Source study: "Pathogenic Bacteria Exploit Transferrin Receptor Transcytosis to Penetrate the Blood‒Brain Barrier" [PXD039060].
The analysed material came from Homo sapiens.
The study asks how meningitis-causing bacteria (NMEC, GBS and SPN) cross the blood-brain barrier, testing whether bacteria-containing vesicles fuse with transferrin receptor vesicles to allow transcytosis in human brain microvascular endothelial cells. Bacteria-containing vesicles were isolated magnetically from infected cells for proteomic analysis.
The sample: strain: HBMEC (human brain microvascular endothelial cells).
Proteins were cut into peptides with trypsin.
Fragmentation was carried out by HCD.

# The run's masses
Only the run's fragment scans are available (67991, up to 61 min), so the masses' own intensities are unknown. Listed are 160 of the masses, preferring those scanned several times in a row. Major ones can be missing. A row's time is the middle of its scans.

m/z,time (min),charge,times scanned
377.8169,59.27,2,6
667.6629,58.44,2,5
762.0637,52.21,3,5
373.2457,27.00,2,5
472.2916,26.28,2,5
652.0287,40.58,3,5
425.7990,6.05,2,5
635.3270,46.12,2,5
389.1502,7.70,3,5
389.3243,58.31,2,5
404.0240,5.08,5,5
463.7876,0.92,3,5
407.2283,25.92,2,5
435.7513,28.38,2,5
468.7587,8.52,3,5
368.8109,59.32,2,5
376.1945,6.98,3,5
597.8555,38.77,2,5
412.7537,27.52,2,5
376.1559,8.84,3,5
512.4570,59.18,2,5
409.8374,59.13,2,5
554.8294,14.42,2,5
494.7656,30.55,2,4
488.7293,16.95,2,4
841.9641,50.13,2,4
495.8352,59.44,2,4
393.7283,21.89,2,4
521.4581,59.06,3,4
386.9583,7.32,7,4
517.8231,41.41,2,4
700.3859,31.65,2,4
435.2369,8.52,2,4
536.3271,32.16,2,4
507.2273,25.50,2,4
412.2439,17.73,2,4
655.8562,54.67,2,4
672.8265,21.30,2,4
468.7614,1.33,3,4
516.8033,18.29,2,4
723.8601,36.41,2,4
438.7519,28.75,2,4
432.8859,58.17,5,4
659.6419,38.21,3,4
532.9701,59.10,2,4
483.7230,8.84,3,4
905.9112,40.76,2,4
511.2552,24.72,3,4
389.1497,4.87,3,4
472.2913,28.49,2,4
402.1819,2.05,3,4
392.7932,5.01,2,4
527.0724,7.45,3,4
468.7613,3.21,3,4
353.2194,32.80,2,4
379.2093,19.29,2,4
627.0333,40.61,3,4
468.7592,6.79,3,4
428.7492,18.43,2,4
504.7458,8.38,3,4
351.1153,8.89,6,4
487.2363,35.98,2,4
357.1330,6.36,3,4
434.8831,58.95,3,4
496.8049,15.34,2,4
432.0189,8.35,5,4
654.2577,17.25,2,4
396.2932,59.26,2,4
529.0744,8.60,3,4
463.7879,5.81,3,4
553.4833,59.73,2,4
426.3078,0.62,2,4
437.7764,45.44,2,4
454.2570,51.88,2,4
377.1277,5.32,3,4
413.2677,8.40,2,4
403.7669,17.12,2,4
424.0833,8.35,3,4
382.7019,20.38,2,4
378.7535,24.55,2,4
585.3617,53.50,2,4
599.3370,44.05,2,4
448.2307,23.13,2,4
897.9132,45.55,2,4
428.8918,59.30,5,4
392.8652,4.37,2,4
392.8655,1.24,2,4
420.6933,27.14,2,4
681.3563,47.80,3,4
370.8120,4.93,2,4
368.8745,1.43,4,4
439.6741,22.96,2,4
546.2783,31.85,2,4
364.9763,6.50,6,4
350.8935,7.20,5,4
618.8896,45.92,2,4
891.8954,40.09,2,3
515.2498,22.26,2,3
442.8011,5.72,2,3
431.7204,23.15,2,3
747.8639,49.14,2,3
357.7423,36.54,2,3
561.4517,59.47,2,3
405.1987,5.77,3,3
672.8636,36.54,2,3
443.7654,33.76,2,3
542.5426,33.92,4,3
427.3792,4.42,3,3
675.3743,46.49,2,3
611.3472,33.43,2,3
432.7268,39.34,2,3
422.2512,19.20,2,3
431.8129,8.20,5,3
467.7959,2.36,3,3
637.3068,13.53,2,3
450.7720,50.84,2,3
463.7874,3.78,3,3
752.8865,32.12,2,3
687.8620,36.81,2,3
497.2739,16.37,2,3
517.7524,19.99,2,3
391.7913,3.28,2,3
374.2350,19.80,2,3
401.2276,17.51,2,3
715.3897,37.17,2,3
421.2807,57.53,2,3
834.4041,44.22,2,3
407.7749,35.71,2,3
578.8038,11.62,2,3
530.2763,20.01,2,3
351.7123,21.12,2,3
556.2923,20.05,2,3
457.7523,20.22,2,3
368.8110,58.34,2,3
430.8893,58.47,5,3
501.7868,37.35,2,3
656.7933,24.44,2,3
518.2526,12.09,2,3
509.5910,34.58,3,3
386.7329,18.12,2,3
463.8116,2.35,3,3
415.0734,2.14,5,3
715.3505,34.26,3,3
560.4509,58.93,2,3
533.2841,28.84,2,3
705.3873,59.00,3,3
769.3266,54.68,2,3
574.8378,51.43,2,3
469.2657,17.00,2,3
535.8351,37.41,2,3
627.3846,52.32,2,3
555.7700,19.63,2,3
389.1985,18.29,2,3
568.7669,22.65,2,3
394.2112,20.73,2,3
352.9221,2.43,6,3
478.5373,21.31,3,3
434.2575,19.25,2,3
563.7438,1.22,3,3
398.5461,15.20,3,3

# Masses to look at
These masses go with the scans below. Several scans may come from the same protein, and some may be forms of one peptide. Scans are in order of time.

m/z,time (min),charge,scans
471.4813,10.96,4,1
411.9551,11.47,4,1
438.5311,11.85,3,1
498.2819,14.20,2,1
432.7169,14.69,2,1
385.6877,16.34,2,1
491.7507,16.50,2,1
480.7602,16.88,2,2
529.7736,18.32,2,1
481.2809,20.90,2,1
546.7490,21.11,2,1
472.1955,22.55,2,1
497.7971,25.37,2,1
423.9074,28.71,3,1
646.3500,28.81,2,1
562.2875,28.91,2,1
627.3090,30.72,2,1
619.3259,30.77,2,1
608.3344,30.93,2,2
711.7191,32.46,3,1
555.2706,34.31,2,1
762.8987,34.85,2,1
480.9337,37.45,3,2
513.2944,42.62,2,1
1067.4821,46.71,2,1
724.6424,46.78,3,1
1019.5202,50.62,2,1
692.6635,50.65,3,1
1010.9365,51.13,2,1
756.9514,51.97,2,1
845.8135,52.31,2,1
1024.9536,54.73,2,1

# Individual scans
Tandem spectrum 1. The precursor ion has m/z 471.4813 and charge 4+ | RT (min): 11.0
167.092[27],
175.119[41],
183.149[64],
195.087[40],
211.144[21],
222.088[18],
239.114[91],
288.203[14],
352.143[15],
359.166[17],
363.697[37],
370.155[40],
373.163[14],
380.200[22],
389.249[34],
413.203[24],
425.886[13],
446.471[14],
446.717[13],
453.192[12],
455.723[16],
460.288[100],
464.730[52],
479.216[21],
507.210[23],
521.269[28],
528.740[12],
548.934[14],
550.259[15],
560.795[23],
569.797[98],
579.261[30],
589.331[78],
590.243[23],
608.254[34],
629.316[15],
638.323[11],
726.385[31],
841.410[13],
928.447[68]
Ion assignments:
175.119,y1
288.203,y2
389.249,y3
460.288,y4
589.331,y5
726.385,y6
363.697,y6^2+
841.410,y7
928.447,y8
464.730,y8^2+
521.269,y9^2+
569.797,y10^2+
380.200,y10^3+
638.323,y11^2+
425.886,y11^3+
548.934,y14^3+
239.114,b2
370.155,b3
608.254,b5
373.163,b6^2+
579.261,b10^2+
455.723,y8-18^2+
560.795,y10-18^2+
629.316,y11-18^2+
352.143,b3-18
453.192,b4-18
590.243,b5-18
183.149,int. PI-28
211.144,int. PI
413.203,int. PISD
507.210,int. HMTH
550.259,int. PISDH
Call: THMTHHPISDHEATLR (99%)

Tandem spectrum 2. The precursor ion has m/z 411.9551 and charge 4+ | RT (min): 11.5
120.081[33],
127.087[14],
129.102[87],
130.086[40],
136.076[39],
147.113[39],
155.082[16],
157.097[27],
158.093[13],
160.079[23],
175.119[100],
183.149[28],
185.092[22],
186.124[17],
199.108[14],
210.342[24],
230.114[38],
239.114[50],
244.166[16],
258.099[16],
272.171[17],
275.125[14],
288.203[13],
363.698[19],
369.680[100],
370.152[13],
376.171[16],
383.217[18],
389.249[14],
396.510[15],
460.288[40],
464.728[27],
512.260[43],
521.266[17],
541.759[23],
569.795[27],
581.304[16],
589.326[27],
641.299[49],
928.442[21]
Relative to scan 1, this peptide measures about 238.10 Da lighter. Shared peaks include that scan's y3, y4, y5, y6^2+, y8, y8^2+, y9^2+ and y10^2+. Shifted by that mass: scan 1's b5 to 370.152 (b3 here).
Ion assignments:
175.119,y1
288.203,y2
389.249,y3
460.288,y4
589.326,y5
363.698,y6^2+
928.442,y8
464.728,y8^2+
521.266,y9^2+
569.795,y10^2+
370.152,b3
158.093,y1-17
186.124,y3-18^2+
512.260,y9-18^2+
376.171,int. THH
Call: MTHHPISDHEATLR (99%)

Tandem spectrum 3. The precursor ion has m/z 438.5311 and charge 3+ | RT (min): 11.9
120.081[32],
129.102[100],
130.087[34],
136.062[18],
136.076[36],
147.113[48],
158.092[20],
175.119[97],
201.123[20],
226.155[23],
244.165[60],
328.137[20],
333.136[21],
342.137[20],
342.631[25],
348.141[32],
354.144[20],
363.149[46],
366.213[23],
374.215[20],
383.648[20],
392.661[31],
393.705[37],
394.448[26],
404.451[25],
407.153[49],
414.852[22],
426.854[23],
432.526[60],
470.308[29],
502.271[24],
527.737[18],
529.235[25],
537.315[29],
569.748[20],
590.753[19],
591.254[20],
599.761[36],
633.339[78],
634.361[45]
Ion assignments:
175.119,y1
374.215,y3
502.271,y4
527.737,y9^2+
414.852,y11^3+
158.092,y1-17
383.648,y6-17^2+
569.748,y10-17^2+
432.526,parent-18^3+
Call: ASTALSNEQQAR with a calcium ion in place of two protons (+37.947 Da) (unlocalised) (40%)

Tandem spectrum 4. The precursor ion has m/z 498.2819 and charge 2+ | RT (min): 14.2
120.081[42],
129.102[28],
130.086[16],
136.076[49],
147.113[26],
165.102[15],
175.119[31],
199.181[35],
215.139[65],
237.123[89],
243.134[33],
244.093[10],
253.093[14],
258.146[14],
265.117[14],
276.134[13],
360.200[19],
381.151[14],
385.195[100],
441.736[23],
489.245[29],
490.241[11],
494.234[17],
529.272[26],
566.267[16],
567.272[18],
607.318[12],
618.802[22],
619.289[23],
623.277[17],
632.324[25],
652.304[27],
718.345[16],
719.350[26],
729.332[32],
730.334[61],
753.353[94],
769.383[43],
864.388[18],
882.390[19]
Ion assignments:
147.113,y1
632.324,y5
769.383,y6
385.195,y6^2+
441.736,y7^2+
607.318,b5
129.102,y1-18
130.086,y1-17
258.146,y2-18
199.181,a2
381.151,int. HDQ
494.234,int. LHDQ
Call: LLHDQIEK (99%)
Likely co-fragmented peptide: LETYENAR [z=2] - y1 175.119, b2 243.134, y3 360.200, y4 489.245, y5 652.304, y6 753.353, y7 882.390

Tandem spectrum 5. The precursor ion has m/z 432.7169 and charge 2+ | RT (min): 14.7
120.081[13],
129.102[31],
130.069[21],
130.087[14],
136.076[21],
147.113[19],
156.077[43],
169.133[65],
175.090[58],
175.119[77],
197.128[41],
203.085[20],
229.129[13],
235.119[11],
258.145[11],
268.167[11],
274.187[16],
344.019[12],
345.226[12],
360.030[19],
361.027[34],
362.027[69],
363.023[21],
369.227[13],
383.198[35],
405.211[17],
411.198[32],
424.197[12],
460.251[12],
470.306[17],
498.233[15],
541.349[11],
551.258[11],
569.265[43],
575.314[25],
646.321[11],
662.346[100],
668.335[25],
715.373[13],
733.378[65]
Ion assignments:
175.119,y1
405.211,y3
575.314,y5
662.346,y6
733.378,y7
203.085,b2
715.373,y7-18
175.090,a2
424.197,parent-17^2+
258.145,int. SGL
Call: MASGLTER (95%) or MASNVTNK (5%)
Another sequence also explains some of the peaks.

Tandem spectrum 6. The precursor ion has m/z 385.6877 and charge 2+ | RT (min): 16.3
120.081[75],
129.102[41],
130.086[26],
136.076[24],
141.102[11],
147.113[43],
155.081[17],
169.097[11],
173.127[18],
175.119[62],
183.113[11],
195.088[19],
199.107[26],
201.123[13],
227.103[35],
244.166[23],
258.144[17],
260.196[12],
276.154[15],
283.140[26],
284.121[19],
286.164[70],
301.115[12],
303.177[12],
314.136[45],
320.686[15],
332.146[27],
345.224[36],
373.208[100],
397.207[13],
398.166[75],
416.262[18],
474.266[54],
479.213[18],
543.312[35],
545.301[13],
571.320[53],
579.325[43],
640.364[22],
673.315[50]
Ion assignments:
147.113,y1
276.154,y2
373.208,y3
301.115,b3
398.166,b4
129.102,y1-18
130.086,y1-17
258.144,y2-18
283.140,int. NAP
Call: DNAPPEK (90%)

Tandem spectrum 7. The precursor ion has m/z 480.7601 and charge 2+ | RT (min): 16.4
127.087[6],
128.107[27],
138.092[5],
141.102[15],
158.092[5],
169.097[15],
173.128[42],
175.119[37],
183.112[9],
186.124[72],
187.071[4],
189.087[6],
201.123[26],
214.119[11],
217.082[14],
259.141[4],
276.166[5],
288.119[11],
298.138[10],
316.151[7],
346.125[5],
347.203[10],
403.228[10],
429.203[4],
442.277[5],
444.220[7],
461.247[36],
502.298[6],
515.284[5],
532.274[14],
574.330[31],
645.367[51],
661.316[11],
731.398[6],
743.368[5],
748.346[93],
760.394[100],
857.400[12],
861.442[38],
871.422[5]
Ion assignments:
175.119,y1
276.166,y2
347.203,y3
461.247,y4
574.330,y5
645.367,y6
760.394,y7
861.442,y8
201.123,b2
316.151,b3
158.092,y1-17
259.141,y2-17
444.220,y4-17
743.368,y7-17
183.112,b2-18
298.138,b3-18
173.128,a2
187.071,int. DA
189.087,int. TD-28
217.082,int. TD
288.119,int. TDA
Call: VTDALNATR (99%)

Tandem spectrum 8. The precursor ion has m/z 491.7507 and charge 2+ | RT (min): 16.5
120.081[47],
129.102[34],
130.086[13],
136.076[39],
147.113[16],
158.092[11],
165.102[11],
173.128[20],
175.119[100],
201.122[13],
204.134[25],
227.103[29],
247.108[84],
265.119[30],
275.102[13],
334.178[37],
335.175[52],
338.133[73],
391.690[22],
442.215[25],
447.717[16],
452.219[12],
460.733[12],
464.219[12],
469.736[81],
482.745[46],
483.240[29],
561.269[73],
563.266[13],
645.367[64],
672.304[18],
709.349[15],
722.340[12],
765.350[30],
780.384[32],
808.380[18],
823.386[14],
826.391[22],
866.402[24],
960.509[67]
Relative to scan 7, this peptide measures about 21.98 Da heavier. Recurring here: that scan's b2, y1 and y6. Shifted by that mass: that scan's b3 to 338.133.
Ion assignments:
175.119,y1
645.367,y6
391.690,y7^2+
442.215,y8^2+
201.122,b2
338.133,b3
808.380,b8
158.092,y1-17
765.350,y7-17
866.402,y8-17
173.128,a2
780.384,a8
482.745,parent-18^2+
483.240,parent-17^2+
Call: VTDALNATR plus a sodium ion in place of a proton (+21.982 Da), site not determined (90%)

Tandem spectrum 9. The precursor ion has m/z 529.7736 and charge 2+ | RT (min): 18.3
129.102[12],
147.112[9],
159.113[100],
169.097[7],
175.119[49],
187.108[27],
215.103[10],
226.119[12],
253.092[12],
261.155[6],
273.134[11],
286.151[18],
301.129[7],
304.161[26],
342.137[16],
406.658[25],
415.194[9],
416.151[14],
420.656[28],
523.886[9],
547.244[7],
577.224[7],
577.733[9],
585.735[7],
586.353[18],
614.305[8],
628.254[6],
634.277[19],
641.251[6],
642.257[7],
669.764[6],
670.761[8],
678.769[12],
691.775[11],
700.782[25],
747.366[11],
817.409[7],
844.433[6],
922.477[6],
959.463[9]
Ion assignments:
147.112,y1
586.353,y5
844.433,y7
959.463,y8
215.103,b2
129.102,y1-18
187.108,a2
Call: VDEEPQLTK (75%)

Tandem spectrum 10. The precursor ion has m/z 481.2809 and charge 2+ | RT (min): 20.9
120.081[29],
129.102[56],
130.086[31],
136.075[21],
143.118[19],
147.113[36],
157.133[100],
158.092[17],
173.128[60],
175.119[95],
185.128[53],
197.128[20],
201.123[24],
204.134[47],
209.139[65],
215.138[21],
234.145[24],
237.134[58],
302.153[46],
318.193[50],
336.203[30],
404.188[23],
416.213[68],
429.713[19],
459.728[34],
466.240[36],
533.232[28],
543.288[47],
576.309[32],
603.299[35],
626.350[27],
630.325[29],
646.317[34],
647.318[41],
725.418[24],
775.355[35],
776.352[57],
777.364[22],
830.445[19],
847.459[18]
Ion assignments:
147.113,y1
204.134,y2
416.213,y4
626.350,y6
725.418,y7
237.134,b2
336.203,b3
129.102,y1-18
130.086,y1-17
318.193,b3-18
209.139,a2
Call: HVVPLPDGK (99%)
Likely co-fragmented peptide: ALELENDR [z=2] - y1 175.119, b2 185.128, y3 404.188, y4 533.232, y5 646.317, y6 775.355

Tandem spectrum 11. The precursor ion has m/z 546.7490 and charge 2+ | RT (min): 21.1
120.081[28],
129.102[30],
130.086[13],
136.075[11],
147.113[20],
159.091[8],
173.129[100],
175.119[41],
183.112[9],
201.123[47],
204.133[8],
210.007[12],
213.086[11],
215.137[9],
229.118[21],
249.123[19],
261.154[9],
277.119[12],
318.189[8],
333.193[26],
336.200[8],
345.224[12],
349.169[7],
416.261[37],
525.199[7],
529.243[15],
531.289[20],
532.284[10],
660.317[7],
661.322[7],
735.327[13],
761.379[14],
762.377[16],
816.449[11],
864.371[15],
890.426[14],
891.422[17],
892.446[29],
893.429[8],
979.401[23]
Ion assignments:
147.113,y1
333.193,y2
735.327,y6
864.371,y7
979.401,y8
229.118,b2
129.102,y1-18
130.086,y1-17
201.123,a2
159.091,immonium W
Call: IDEGETDWK (99%)

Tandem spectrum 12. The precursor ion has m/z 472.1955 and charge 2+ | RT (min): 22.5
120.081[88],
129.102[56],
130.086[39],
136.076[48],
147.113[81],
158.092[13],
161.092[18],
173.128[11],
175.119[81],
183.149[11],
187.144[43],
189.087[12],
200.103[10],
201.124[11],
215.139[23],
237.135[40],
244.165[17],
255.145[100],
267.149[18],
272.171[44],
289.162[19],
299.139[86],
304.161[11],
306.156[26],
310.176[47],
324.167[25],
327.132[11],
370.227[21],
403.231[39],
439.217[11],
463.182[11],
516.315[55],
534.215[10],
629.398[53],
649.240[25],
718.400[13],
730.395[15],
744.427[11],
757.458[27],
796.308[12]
Ion assignments:
175.119,y1
534.215,y4
649.240,y5
796.308,y6
158.092,y1-17
267.149,a2
463.182,parent-18^2+
120.081,immonium F
Call: FFDDEDR (85%)

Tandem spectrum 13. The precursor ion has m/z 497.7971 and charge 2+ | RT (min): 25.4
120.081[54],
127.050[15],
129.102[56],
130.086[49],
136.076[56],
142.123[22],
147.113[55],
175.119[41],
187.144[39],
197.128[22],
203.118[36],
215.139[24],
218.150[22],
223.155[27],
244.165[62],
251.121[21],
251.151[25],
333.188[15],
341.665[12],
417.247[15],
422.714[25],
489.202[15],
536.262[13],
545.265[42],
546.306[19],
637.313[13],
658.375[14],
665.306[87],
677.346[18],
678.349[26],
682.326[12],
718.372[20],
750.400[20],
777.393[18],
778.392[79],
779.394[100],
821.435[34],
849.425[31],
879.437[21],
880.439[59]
Ion assignments:
147.113,y1
251.151,b2
129.102,y1-18
130.086,y1-17
223.155,a2
120.081,immonium F
Call: HLHFTLVK (90%)

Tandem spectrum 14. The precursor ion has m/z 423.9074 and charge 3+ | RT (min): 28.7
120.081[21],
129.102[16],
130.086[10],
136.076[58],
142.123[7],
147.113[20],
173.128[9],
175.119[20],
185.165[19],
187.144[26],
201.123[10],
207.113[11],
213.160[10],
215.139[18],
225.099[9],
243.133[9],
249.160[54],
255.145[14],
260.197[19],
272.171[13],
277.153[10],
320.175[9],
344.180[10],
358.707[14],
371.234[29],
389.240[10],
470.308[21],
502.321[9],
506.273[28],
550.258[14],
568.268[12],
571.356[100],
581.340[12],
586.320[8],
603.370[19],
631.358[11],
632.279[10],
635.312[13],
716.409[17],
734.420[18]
Ion assignments:
147.113,y1
260.197,y2
389.240,y3
502.321,y4
603.370,y5
201.123,b2
568.268,b5
129.102,y1-18
130.086,y1-17
320.175,b3-18
550.258,b5-18
173.128,a2
344.180,int. TIE
Call: LSHETVTIELK (99%)

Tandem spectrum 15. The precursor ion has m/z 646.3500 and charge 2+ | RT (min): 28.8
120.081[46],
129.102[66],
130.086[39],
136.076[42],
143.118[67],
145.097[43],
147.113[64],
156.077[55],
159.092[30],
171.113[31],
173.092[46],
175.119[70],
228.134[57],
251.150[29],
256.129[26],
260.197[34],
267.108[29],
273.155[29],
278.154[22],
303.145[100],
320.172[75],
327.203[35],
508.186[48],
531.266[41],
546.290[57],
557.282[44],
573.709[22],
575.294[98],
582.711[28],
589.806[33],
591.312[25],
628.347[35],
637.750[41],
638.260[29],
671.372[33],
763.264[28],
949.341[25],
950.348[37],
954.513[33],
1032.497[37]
Ion assignments:
147.113,y1
260.197,y2
954.513,y8
546.290,y9^2+
589.806,y10^2+
1032.497,b9
129.102,y1-18
130.086,y1-17
320.172,b3-18
Call: LSHETVTIELK, carrying a sodium ion in place of a proton (+21.982 Da) at an undetermined site (90%)

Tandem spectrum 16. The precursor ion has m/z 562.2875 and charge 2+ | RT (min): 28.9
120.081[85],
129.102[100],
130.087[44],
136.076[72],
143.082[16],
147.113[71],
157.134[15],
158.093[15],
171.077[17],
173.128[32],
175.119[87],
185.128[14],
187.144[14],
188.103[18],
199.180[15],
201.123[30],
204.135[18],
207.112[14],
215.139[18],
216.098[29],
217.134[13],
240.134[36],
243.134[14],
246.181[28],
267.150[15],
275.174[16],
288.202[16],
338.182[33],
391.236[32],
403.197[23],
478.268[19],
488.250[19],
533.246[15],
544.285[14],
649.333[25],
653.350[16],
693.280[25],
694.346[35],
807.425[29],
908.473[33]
Ion assignments:
147.113,y1
391.236,y3
478.268,y4
694.346,y6
807.425,y7
908.473,y8
216.098,b2
129.102,y1-18
130.087,y1-17
188.103,a2
120.081,immonium F
Call: NTTLSESPFK (99%)

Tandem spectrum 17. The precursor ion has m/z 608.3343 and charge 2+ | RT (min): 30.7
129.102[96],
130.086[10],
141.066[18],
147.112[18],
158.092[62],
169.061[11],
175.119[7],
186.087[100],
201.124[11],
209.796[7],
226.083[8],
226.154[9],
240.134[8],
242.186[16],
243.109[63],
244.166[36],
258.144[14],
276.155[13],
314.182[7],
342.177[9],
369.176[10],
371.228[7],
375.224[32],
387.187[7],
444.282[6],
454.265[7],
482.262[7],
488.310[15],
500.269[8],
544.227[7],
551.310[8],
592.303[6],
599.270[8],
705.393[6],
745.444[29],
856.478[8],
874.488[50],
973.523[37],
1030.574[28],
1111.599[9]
Ion assignments:
147.112,y1
276.155,y2
375.224,y3
488.310,y4
745.444,y7
874.488,y8
1030.574,y10
551.310,y11^2+
186.087,b2
243.109,b3
342.177,b4
129.102,y1-18
130.086,y1-17
258.144,y2-18
856.478,y8-18
169.061,b2-17
226.083,b3-17
158.092,a2
314.182,a4
201.124,int. SL
371.228,int. GSLI
387.187,int. EGSL
Call: NAGVEGSLIVEK (99%)

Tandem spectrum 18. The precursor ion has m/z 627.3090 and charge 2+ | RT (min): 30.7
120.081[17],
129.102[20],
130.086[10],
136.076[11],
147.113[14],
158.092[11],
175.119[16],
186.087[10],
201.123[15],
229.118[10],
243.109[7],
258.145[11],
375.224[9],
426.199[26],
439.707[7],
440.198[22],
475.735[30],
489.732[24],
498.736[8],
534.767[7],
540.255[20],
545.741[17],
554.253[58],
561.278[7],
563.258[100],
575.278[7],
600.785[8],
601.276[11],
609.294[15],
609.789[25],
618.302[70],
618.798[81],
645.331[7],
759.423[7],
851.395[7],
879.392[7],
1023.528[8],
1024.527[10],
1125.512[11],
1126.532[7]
Ion assignments:
147.113,y1
375.224,y3
534.767,y10^2+
186.087,b2
243.109,b3
879.392,b9
129.102,y1-18
130.086,y1-17
258.145,y2-18
561.278,y11-18^2+
158.092,a2
851.395,a9
618.302,parent-18^2+
618.798,parent-17^2+
Call: NAGVEGSLIVEK with a calcium ion in place of two protons (+37.947 Da); the site is not settled (40%)

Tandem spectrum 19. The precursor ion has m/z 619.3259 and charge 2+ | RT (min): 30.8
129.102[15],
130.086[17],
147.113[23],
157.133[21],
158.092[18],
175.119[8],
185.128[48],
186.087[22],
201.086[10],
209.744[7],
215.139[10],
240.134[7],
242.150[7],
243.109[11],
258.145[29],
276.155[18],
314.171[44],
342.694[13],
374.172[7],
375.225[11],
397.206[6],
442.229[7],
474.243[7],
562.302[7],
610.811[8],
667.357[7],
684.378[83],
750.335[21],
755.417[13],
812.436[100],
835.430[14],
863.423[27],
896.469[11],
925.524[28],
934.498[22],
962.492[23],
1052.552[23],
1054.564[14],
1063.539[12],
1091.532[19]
Compared with scan 17, the neutral mass is about 21.98 Da heavier. The peaks in common include scan 17's b2, b3, y1, y2 and y3. Moved by the same mass, divided by the ion's charge: scan 17's y8 to 896.469, y10 to 1052.552, y11^2+ to 562.302.
Ion assignments:
147.113,y1
276.155,y2
375.225,y3
896.469,y8
1052.552,y10
562.302,y11^2+
186.087,b2
243.109,b3
750.335,b8
863.423,b9
962.492,b10
1091.532,b11
129.102,y1-18
130.086,y1-17
258.145,y2-18
158.092,a2
835.430,a9
934.498,a10
1063.539,a11
610.811,parent-17^2+
Call: NAGVEGSLIVEK plus a sodium ion in place of a proton (+21.982 Da), site not determined (90%)

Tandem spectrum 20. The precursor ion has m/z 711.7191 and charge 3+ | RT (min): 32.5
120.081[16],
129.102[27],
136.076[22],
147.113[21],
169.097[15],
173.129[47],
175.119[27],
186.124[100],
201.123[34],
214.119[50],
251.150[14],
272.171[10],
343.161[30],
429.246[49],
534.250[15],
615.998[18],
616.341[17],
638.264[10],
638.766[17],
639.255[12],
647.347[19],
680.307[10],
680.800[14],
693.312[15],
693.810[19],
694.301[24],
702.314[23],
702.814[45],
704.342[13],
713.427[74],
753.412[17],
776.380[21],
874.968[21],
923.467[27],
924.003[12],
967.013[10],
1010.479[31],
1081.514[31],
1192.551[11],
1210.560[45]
Ion assignments:
147.113,y1
753.412,y14^2+
874.968,y17^2+
615.998,y18^3+
967.013,y19^2+
201.123,b2
129.102,y1-18
173.129,a2
Call: TVSPGSVSPIHGQGQVVENLK (60%)

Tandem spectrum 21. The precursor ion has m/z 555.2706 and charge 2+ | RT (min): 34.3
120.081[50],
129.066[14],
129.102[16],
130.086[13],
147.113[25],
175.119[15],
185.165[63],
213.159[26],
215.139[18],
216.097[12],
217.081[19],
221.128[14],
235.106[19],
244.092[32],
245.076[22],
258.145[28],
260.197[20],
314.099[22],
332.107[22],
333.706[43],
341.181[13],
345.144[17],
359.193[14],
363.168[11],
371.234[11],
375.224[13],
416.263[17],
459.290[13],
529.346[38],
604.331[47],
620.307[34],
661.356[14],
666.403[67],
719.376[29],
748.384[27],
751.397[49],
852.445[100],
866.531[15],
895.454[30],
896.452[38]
Ion assignments:
147.113,y1
375.224,y3
620.307,y5
719.376,y6
129.066,b2
244.092,b3
129.102,y1-18
130.086,y1-17
258.145,y2-18
216.097,a3
120.081,immonium F
Call: AGDFVNMVEK (99%)

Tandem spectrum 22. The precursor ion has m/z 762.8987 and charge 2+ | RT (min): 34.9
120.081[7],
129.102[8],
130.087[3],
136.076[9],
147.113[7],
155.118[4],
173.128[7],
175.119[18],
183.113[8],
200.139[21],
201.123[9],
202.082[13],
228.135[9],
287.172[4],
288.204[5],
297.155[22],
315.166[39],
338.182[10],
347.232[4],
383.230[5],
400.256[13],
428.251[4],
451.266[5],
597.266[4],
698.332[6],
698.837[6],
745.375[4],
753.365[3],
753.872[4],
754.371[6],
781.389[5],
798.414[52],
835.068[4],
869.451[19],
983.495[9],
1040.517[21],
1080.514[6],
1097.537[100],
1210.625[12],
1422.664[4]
Ion assignments:
175.119,y1
338.182,y2
451.266,y3
798.414,y6
869.451,y7
983.495,y8
1040.517,y9
1097.537,y10
1210.625,y11
201.123,b2
315.166,b3
428.251,b4
781.389,y6-17
1080.514,y10-17
183.113,b2-18
297.155,b3-18
173.128,a2
287.172,a3
400.256,a4
200.139,int. NI-28
202.082,int. SN
228.135,int. NI
136.076,immonium Y
Call: ISNIGGNAPSYIYR (99%)

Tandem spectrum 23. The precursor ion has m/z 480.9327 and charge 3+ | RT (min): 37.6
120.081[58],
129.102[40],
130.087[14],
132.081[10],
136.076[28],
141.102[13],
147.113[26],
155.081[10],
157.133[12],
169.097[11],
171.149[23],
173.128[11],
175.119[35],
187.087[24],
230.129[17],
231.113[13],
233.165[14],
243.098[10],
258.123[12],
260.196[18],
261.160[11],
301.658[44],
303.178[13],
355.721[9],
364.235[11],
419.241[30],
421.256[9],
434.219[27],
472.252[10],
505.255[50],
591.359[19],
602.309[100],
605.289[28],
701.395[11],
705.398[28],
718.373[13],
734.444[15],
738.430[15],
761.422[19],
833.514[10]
Ion assignments:
175.119,y1
303.178,y2
434.219,y3
505.255,y4
602.309,y5
301.658,y5^2+
364.235,b3
421.256,b4
591.359,b6
738.430,b7
141.102,int. PA-28
169.097,int. PA
120.081,immonium F
Call: ILHGLGFTPAMQR (99%)

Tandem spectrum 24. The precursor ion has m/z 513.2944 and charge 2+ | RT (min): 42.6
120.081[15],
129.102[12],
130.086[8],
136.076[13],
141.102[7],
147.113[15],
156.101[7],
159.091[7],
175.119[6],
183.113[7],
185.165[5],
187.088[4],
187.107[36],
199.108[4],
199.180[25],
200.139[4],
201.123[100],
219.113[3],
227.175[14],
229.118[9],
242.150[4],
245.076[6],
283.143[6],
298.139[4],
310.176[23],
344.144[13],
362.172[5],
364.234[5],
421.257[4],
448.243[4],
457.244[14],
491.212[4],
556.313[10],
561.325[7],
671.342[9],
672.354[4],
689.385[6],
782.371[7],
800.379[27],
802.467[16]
Compared with scan 23, the neutral mass is about 415.20 Da lighter. Shared peaks include that scan's b3 and b4. Moved by the same mass: scan 23's y5 to 187.107 (y2 here).
Ion assignments:
187.107,y2
227.175,b2
364.234,b3
421.257,b4
199.180,a2
120.081,immonium F
Call: ILHGLGFTPA (50%)

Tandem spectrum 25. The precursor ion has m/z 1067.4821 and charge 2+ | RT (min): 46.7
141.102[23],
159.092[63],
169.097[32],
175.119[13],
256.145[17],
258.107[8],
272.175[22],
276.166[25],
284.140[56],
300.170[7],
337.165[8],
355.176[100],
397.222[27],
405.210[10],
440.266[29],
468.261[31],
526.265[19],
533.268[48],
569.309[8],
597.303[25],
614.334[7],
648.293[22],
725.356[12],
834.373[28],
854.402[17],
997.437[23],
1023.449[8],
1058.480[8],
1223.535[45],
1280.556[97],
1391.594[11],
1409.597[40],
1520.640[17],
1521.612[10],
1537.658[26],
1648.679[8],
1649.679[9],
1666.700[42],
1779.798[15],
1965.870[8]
Ion assignments:
175.119,y1
276.166,y2
405.210,y3
533.268,y4
648.293,y5
834.373,y6
997.437,y7
1223.535,y9
1280.556,y10
1409.597,y11
1537.658,y12
1666.700,y13
1965.870,y15
169.097,b2
355.176,b3
468.261,b4
597.303,b5
725.356,b6
854.402,b7
1391.594,y11-18
1520.640,y12-17
1648.679,y13-18
1649.679,y13-17
1023.449,y16-17^2+
337.165,b3-18
141.102,a2
440.266,a4
569.309,a5
1058.480,parent-18^2+
256.145,int. PW-28
258.107,int. EQ
272.175,int. WI-28
284.140,int. PW
300.170,int. WI
397.222,int. PWI
526.265,int. PWIE
159.092,immonium W
Call: APWIEQEGPEYWDQETR (99%)

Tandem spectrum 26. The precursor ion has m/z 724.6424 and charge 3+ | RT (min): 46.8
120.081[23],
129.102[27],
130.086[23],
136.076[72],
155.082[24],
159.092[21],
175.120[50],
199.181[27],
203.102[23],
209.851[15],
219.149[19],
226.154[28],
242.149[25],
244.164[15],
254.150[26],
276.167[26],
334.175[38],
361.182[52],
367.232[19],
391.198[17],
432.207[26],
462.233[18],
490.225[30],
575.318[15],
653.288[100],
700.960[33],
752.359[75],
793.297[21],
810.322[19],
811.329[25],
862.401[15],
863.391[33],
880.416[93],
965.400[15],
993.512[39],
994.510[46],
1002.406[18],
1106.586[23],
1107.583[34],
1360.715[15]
Ion assignments: none made
Call: unidentified

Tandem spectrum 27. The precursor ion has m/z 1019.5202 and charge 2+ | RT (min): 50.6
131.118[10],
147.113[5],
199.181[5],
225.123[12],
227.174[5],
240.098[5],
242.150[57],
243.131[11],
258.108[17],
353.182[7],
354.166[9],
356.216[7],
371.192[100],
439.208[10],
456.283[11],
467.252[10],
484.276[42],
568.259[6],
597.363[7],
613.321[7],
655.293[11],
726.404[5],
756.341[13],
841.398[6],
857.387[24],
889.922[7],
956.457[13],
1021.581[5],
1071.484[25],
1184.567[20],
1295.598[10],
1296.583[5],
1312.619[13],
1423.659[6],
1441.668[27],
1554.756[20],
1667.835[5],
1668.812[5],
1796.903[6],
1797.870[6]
Ion assignments:
147.113,y1
568.259,y4
655.293,y5
756.341,y6
857.387,y7
956.457,y8
1071.484,y9
1184.567,y10
1312.619,y11
1441.668,y12
1554.756,y13
1667.835,y14
242.150,b2
371.192,b3
484.276,b4
597.363,b5
726.404,b6
1295.598,y11-17
1423.659,y12-18
225.123,b2-17
353.182,b3-18
354.166,b3-17
467.252,b4-17
456.283,a4
199.181,int. II-28
227.174,int. II
240.098,int. QE-18
258.108,int. QE
356.216,int. EII
Call: IQEIIEQLDVTTSEYEK (99%)

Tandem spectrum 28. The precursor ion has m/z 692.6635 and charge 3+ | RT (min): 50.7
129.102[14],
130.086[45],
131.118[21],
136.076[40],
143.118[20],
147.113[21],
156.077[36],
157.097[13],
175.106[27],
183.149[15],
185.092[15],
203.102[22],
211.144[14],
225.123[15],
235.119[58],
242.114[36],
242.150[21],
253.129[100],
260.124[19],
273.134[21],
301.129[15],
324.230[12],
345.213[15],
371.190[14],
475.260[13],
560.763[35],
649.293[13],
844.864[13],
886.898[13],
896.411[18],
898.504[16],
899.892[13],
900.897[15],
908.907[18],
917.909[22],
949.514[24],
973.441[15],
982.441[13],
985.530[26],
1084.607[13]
Ion assignments: none made
Call: not identified

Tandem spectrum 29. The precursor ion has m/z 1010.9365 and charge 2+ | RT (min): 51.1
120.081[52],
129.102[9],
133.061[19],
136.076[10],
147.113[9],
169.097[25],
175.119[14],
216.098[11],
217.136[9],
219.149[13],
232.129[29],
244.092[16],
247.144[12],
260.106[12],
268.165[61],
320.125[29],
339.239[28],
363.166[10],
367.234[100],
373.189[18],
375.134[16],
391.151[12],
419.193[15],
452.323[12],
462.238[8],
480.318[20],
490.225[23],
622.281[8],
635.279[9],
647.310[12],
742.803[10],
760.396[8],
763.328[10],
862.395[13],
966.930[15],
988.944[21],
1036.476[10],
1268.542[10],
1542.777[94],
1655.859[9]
Ion assignments:
133.061,y1
232.129,y2
622.281,y6
373.189,b3
763.328,b7
862.395,b8
1268.542,b12
217.136,a2
244.092,int. AGD
260.106,int. MAG
320.125,int. GDF
375.134,int. MAGD
419.193,int. GDFV
120.081,immonium F
136.076,immonium Y
Call: IMQSSSEVGYDAMAGDFVN (90%)

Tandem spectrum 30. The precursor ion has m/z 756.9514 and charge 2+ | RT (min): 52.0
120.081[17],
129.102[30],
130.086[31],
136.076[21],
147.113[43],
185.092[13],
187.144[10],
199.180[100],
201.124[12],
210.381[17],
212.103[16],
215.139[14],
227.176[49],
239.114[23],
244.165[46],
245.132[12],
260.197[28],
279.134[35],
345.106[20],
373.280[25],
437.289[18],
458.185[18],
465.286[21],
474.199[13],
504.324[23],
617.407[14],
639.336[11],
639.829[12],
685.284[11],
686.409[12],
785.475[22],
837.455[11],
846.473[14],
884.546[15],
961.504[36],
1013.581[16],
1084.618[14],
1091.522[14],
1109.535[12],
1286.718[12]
Ion assignments:
147.113,y1
244.165,y2
686.409,y6
785.475,y7
884.546,y8
1013.581,y9
1084.618,y10
1286.718,y12
227.176,b2
129.102,y1-18
130.086,y1-17
199.180,a2
187.144,int. LT-28
201.124,int. VT
215.139,int. LT
Call: LLTTAEVVVTEIPK (99%)

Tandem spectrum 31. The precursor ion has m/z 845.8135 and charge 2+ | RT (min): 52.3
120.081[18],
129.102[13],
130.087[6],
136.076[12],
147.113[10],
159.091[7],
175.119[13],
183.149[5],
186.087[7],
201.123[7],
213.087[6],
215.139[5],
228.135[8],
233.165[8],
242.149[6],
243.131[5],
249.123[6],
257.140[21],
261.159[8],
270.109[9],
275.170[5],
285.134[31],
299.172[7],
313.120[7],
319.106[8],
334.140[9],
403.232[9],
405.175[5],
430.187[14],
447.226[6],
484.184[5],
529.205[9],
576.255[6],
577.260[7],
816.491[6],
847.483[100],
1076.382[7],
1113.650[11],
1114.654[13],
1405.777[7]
Ion assignments:
313.120,y2
484.184,y5
213.087,b2
270.109,b3
529.205,b6
1076.382,b13
249.123,y2-64
120.081,immonium F
Call: DPGMGAMGGMGGGMGGGM[Oxidation]F (90%)

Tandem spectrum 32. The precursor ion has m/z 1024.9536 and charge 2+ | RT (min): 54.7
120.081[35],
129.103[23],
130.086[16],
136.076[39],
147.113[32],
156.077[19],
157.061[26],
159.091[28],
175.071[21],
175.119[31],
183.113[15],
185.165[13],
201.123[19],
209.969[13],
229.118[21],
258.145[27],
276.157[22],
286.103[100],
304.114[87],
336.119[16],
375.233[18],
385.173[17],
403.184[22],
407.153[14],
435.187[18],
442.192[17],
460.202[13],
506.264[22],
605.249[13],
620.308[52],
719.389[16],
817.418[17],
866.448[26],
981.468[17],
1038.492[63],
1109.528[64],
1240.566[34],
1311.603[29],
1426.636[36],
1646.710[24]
Ion assignments:
147.113,y1
276.157,y2
506.264,y4
620.308,y5
866.448,y7
981.468,y8
1038.492,y9
1109.528,y10
1240.566,y11
1311.603,y12
1426.636,y13
1646.710,y15
175.071,b2
304.114,b3
403.184,b4
460.202,b5
129.103,y1-18
130.086,y1-17
258.145,y2-18
157.061,b2-18
286.103,b3-18
385.173,b4-18
442.192,b5-18
605.249,b6-18
201.123,int. EV-28
229.118,int. EV
336.119,int. GYD
407.153,int. GYDA
435.187,int. VGYD
120.081,immonium F
136.076,immonium Y
Call: SSEVGYDAMAGDFVNMVEK (99%)

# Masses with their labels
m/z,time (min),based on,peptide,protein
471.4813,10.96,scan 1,THMTHHPISDHEATLR,HLA-A (or a close relative)
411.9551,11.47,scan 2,MTHHPISDHEATLR,HLA-A (or a close relative)
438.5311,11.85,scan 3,"ASTALSNEQQAR plus a calcium ion in place of two protons (+37.947 Da), site not determined (only a guess)","TPR, if the peptide is right"
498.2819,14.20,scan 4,LLHDQIEK,TPR
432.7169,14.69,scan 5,MASGLTER,ABCF2
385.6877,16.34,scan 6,DNAPPEK,RNF213
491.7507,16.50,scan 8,VTDALNATR with a sodium ion in place of a proton (+21.982 Da); the site is not settled,HSPD1
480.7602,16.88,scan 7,VTDALNATR,HSPD1
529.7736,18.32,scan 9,VDEEPQLTK (uncertain),"ABCF2, if the peptide is right"
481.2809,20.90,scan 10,HVVPLPDGK,RNF213
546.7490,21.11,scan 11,IDEGETDWK,PPA1 (or a close relative)
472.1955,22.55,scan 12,FFDDEDR,TPR
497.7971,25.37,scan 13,HLHFTLVK,PYGL (or a close relative)
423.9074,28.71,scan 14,LSHETVTIELK,SNRPD1
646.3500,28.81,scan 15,"LSHETVTIELK and a sodium ion in place of a proton (+21.982 Da), position not fixed by the fragments",SNRPD1
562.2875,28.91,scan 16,NTTLSESPFK,PPA1
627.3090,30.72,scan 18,NAGVEGSLIVEK with a calcium ion in place of two protons (+37.947 Da); the site is not settled (only a guess),"HSPD1, if the peptide is right"
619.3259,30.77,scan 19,"NAGVEGSLIVEK and a sodium ion in place of a proton (+21.982 Da), position not fixed by the fragments",HSPD1
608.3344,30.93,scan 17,NAGVEGSLIVEK,HSPD1
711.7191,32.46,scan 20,TVSPGSVSPIHGQGQVVENLK (uncertain),"ITSN2, if the peptide is right"
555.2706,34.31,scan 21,AGDFVNMVEK,HSPD1
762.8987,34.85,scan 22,ISNIGGNAPSYIYR,EIF2B2
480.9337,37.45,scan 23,ILHGLGFTPAMQR,ABCF2
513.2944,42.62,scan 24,ILHGLGFTPA (uncertain),"ABCF2, if the peptide is right"
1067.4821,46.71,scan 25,APWIEQEGPEYWDQETR,HLA-A
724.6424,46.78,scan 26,unassigned,-
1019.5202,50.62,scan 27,IQEIIEQLDVTTSEYEK,HSPD1
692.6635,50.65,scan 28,unassigned,-
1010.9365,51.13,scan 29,IMQSSSEVGYDAMAGDFVN,HSPD1
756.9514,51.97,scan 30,LLTTAEVVVTEIPK,HSPD1
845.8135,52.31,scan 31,DPGMGAMGGMGGGMGGGM[Oxidation]F,HSPD1
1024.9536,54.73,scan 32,SSEVGYDAMAGDFVNMVEK,HSPD1

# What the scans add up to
- Scans 1, 2 and 25: 3 peptides of HLA class I histocompatibility antigen, A alpha chain (HLA-A, P04439). These scans cover residues 73-89 and 211-226 of its 365 residues. 2 of the peptides could also come from a close relative.
- Scans 4 and 12: 2 peptides of Nucleoprotein TPR (TPR, P12270). These scans cover residues 1158-1165 and 2126-2132 of its 2363 residues. Scan 3 may belong here too.
- Scans 5 and 23: 2 peptides of ATP-binding cassette sub-family F member 2 (ABCF2, Q9UG63). These scans cover residues 211-223 and 367-374 of its 623 residues. Scans 9 and 24 may belong here too.
- Scans 6 and 10: 2 peptides of E3 ubiquitin-protein ligase RNF213 (RNF213, Q63HN8). These scans cover residues 597-605 and 4080-4086 of its 5207 residues.
- Scans 7, 8, 17, 19, 21, 27, 29, 30, 31 and 32: 8 peptides of 60 kDa heat shock protein, mitochondrial (HSPD1, P10809). These scans cover residues 371-387, 421-429, 482-516, 538-551 and 555-573 of its 573 residues. Scan 18 may belong here too.
- Scans 11 and 16: 2 peptides of Inorganic pyrophosphatase (PPA1, Q15181). These scans cover residues 147-155 and 244-253 of its 289 residues. 1 of the peptides could also come from a close relative.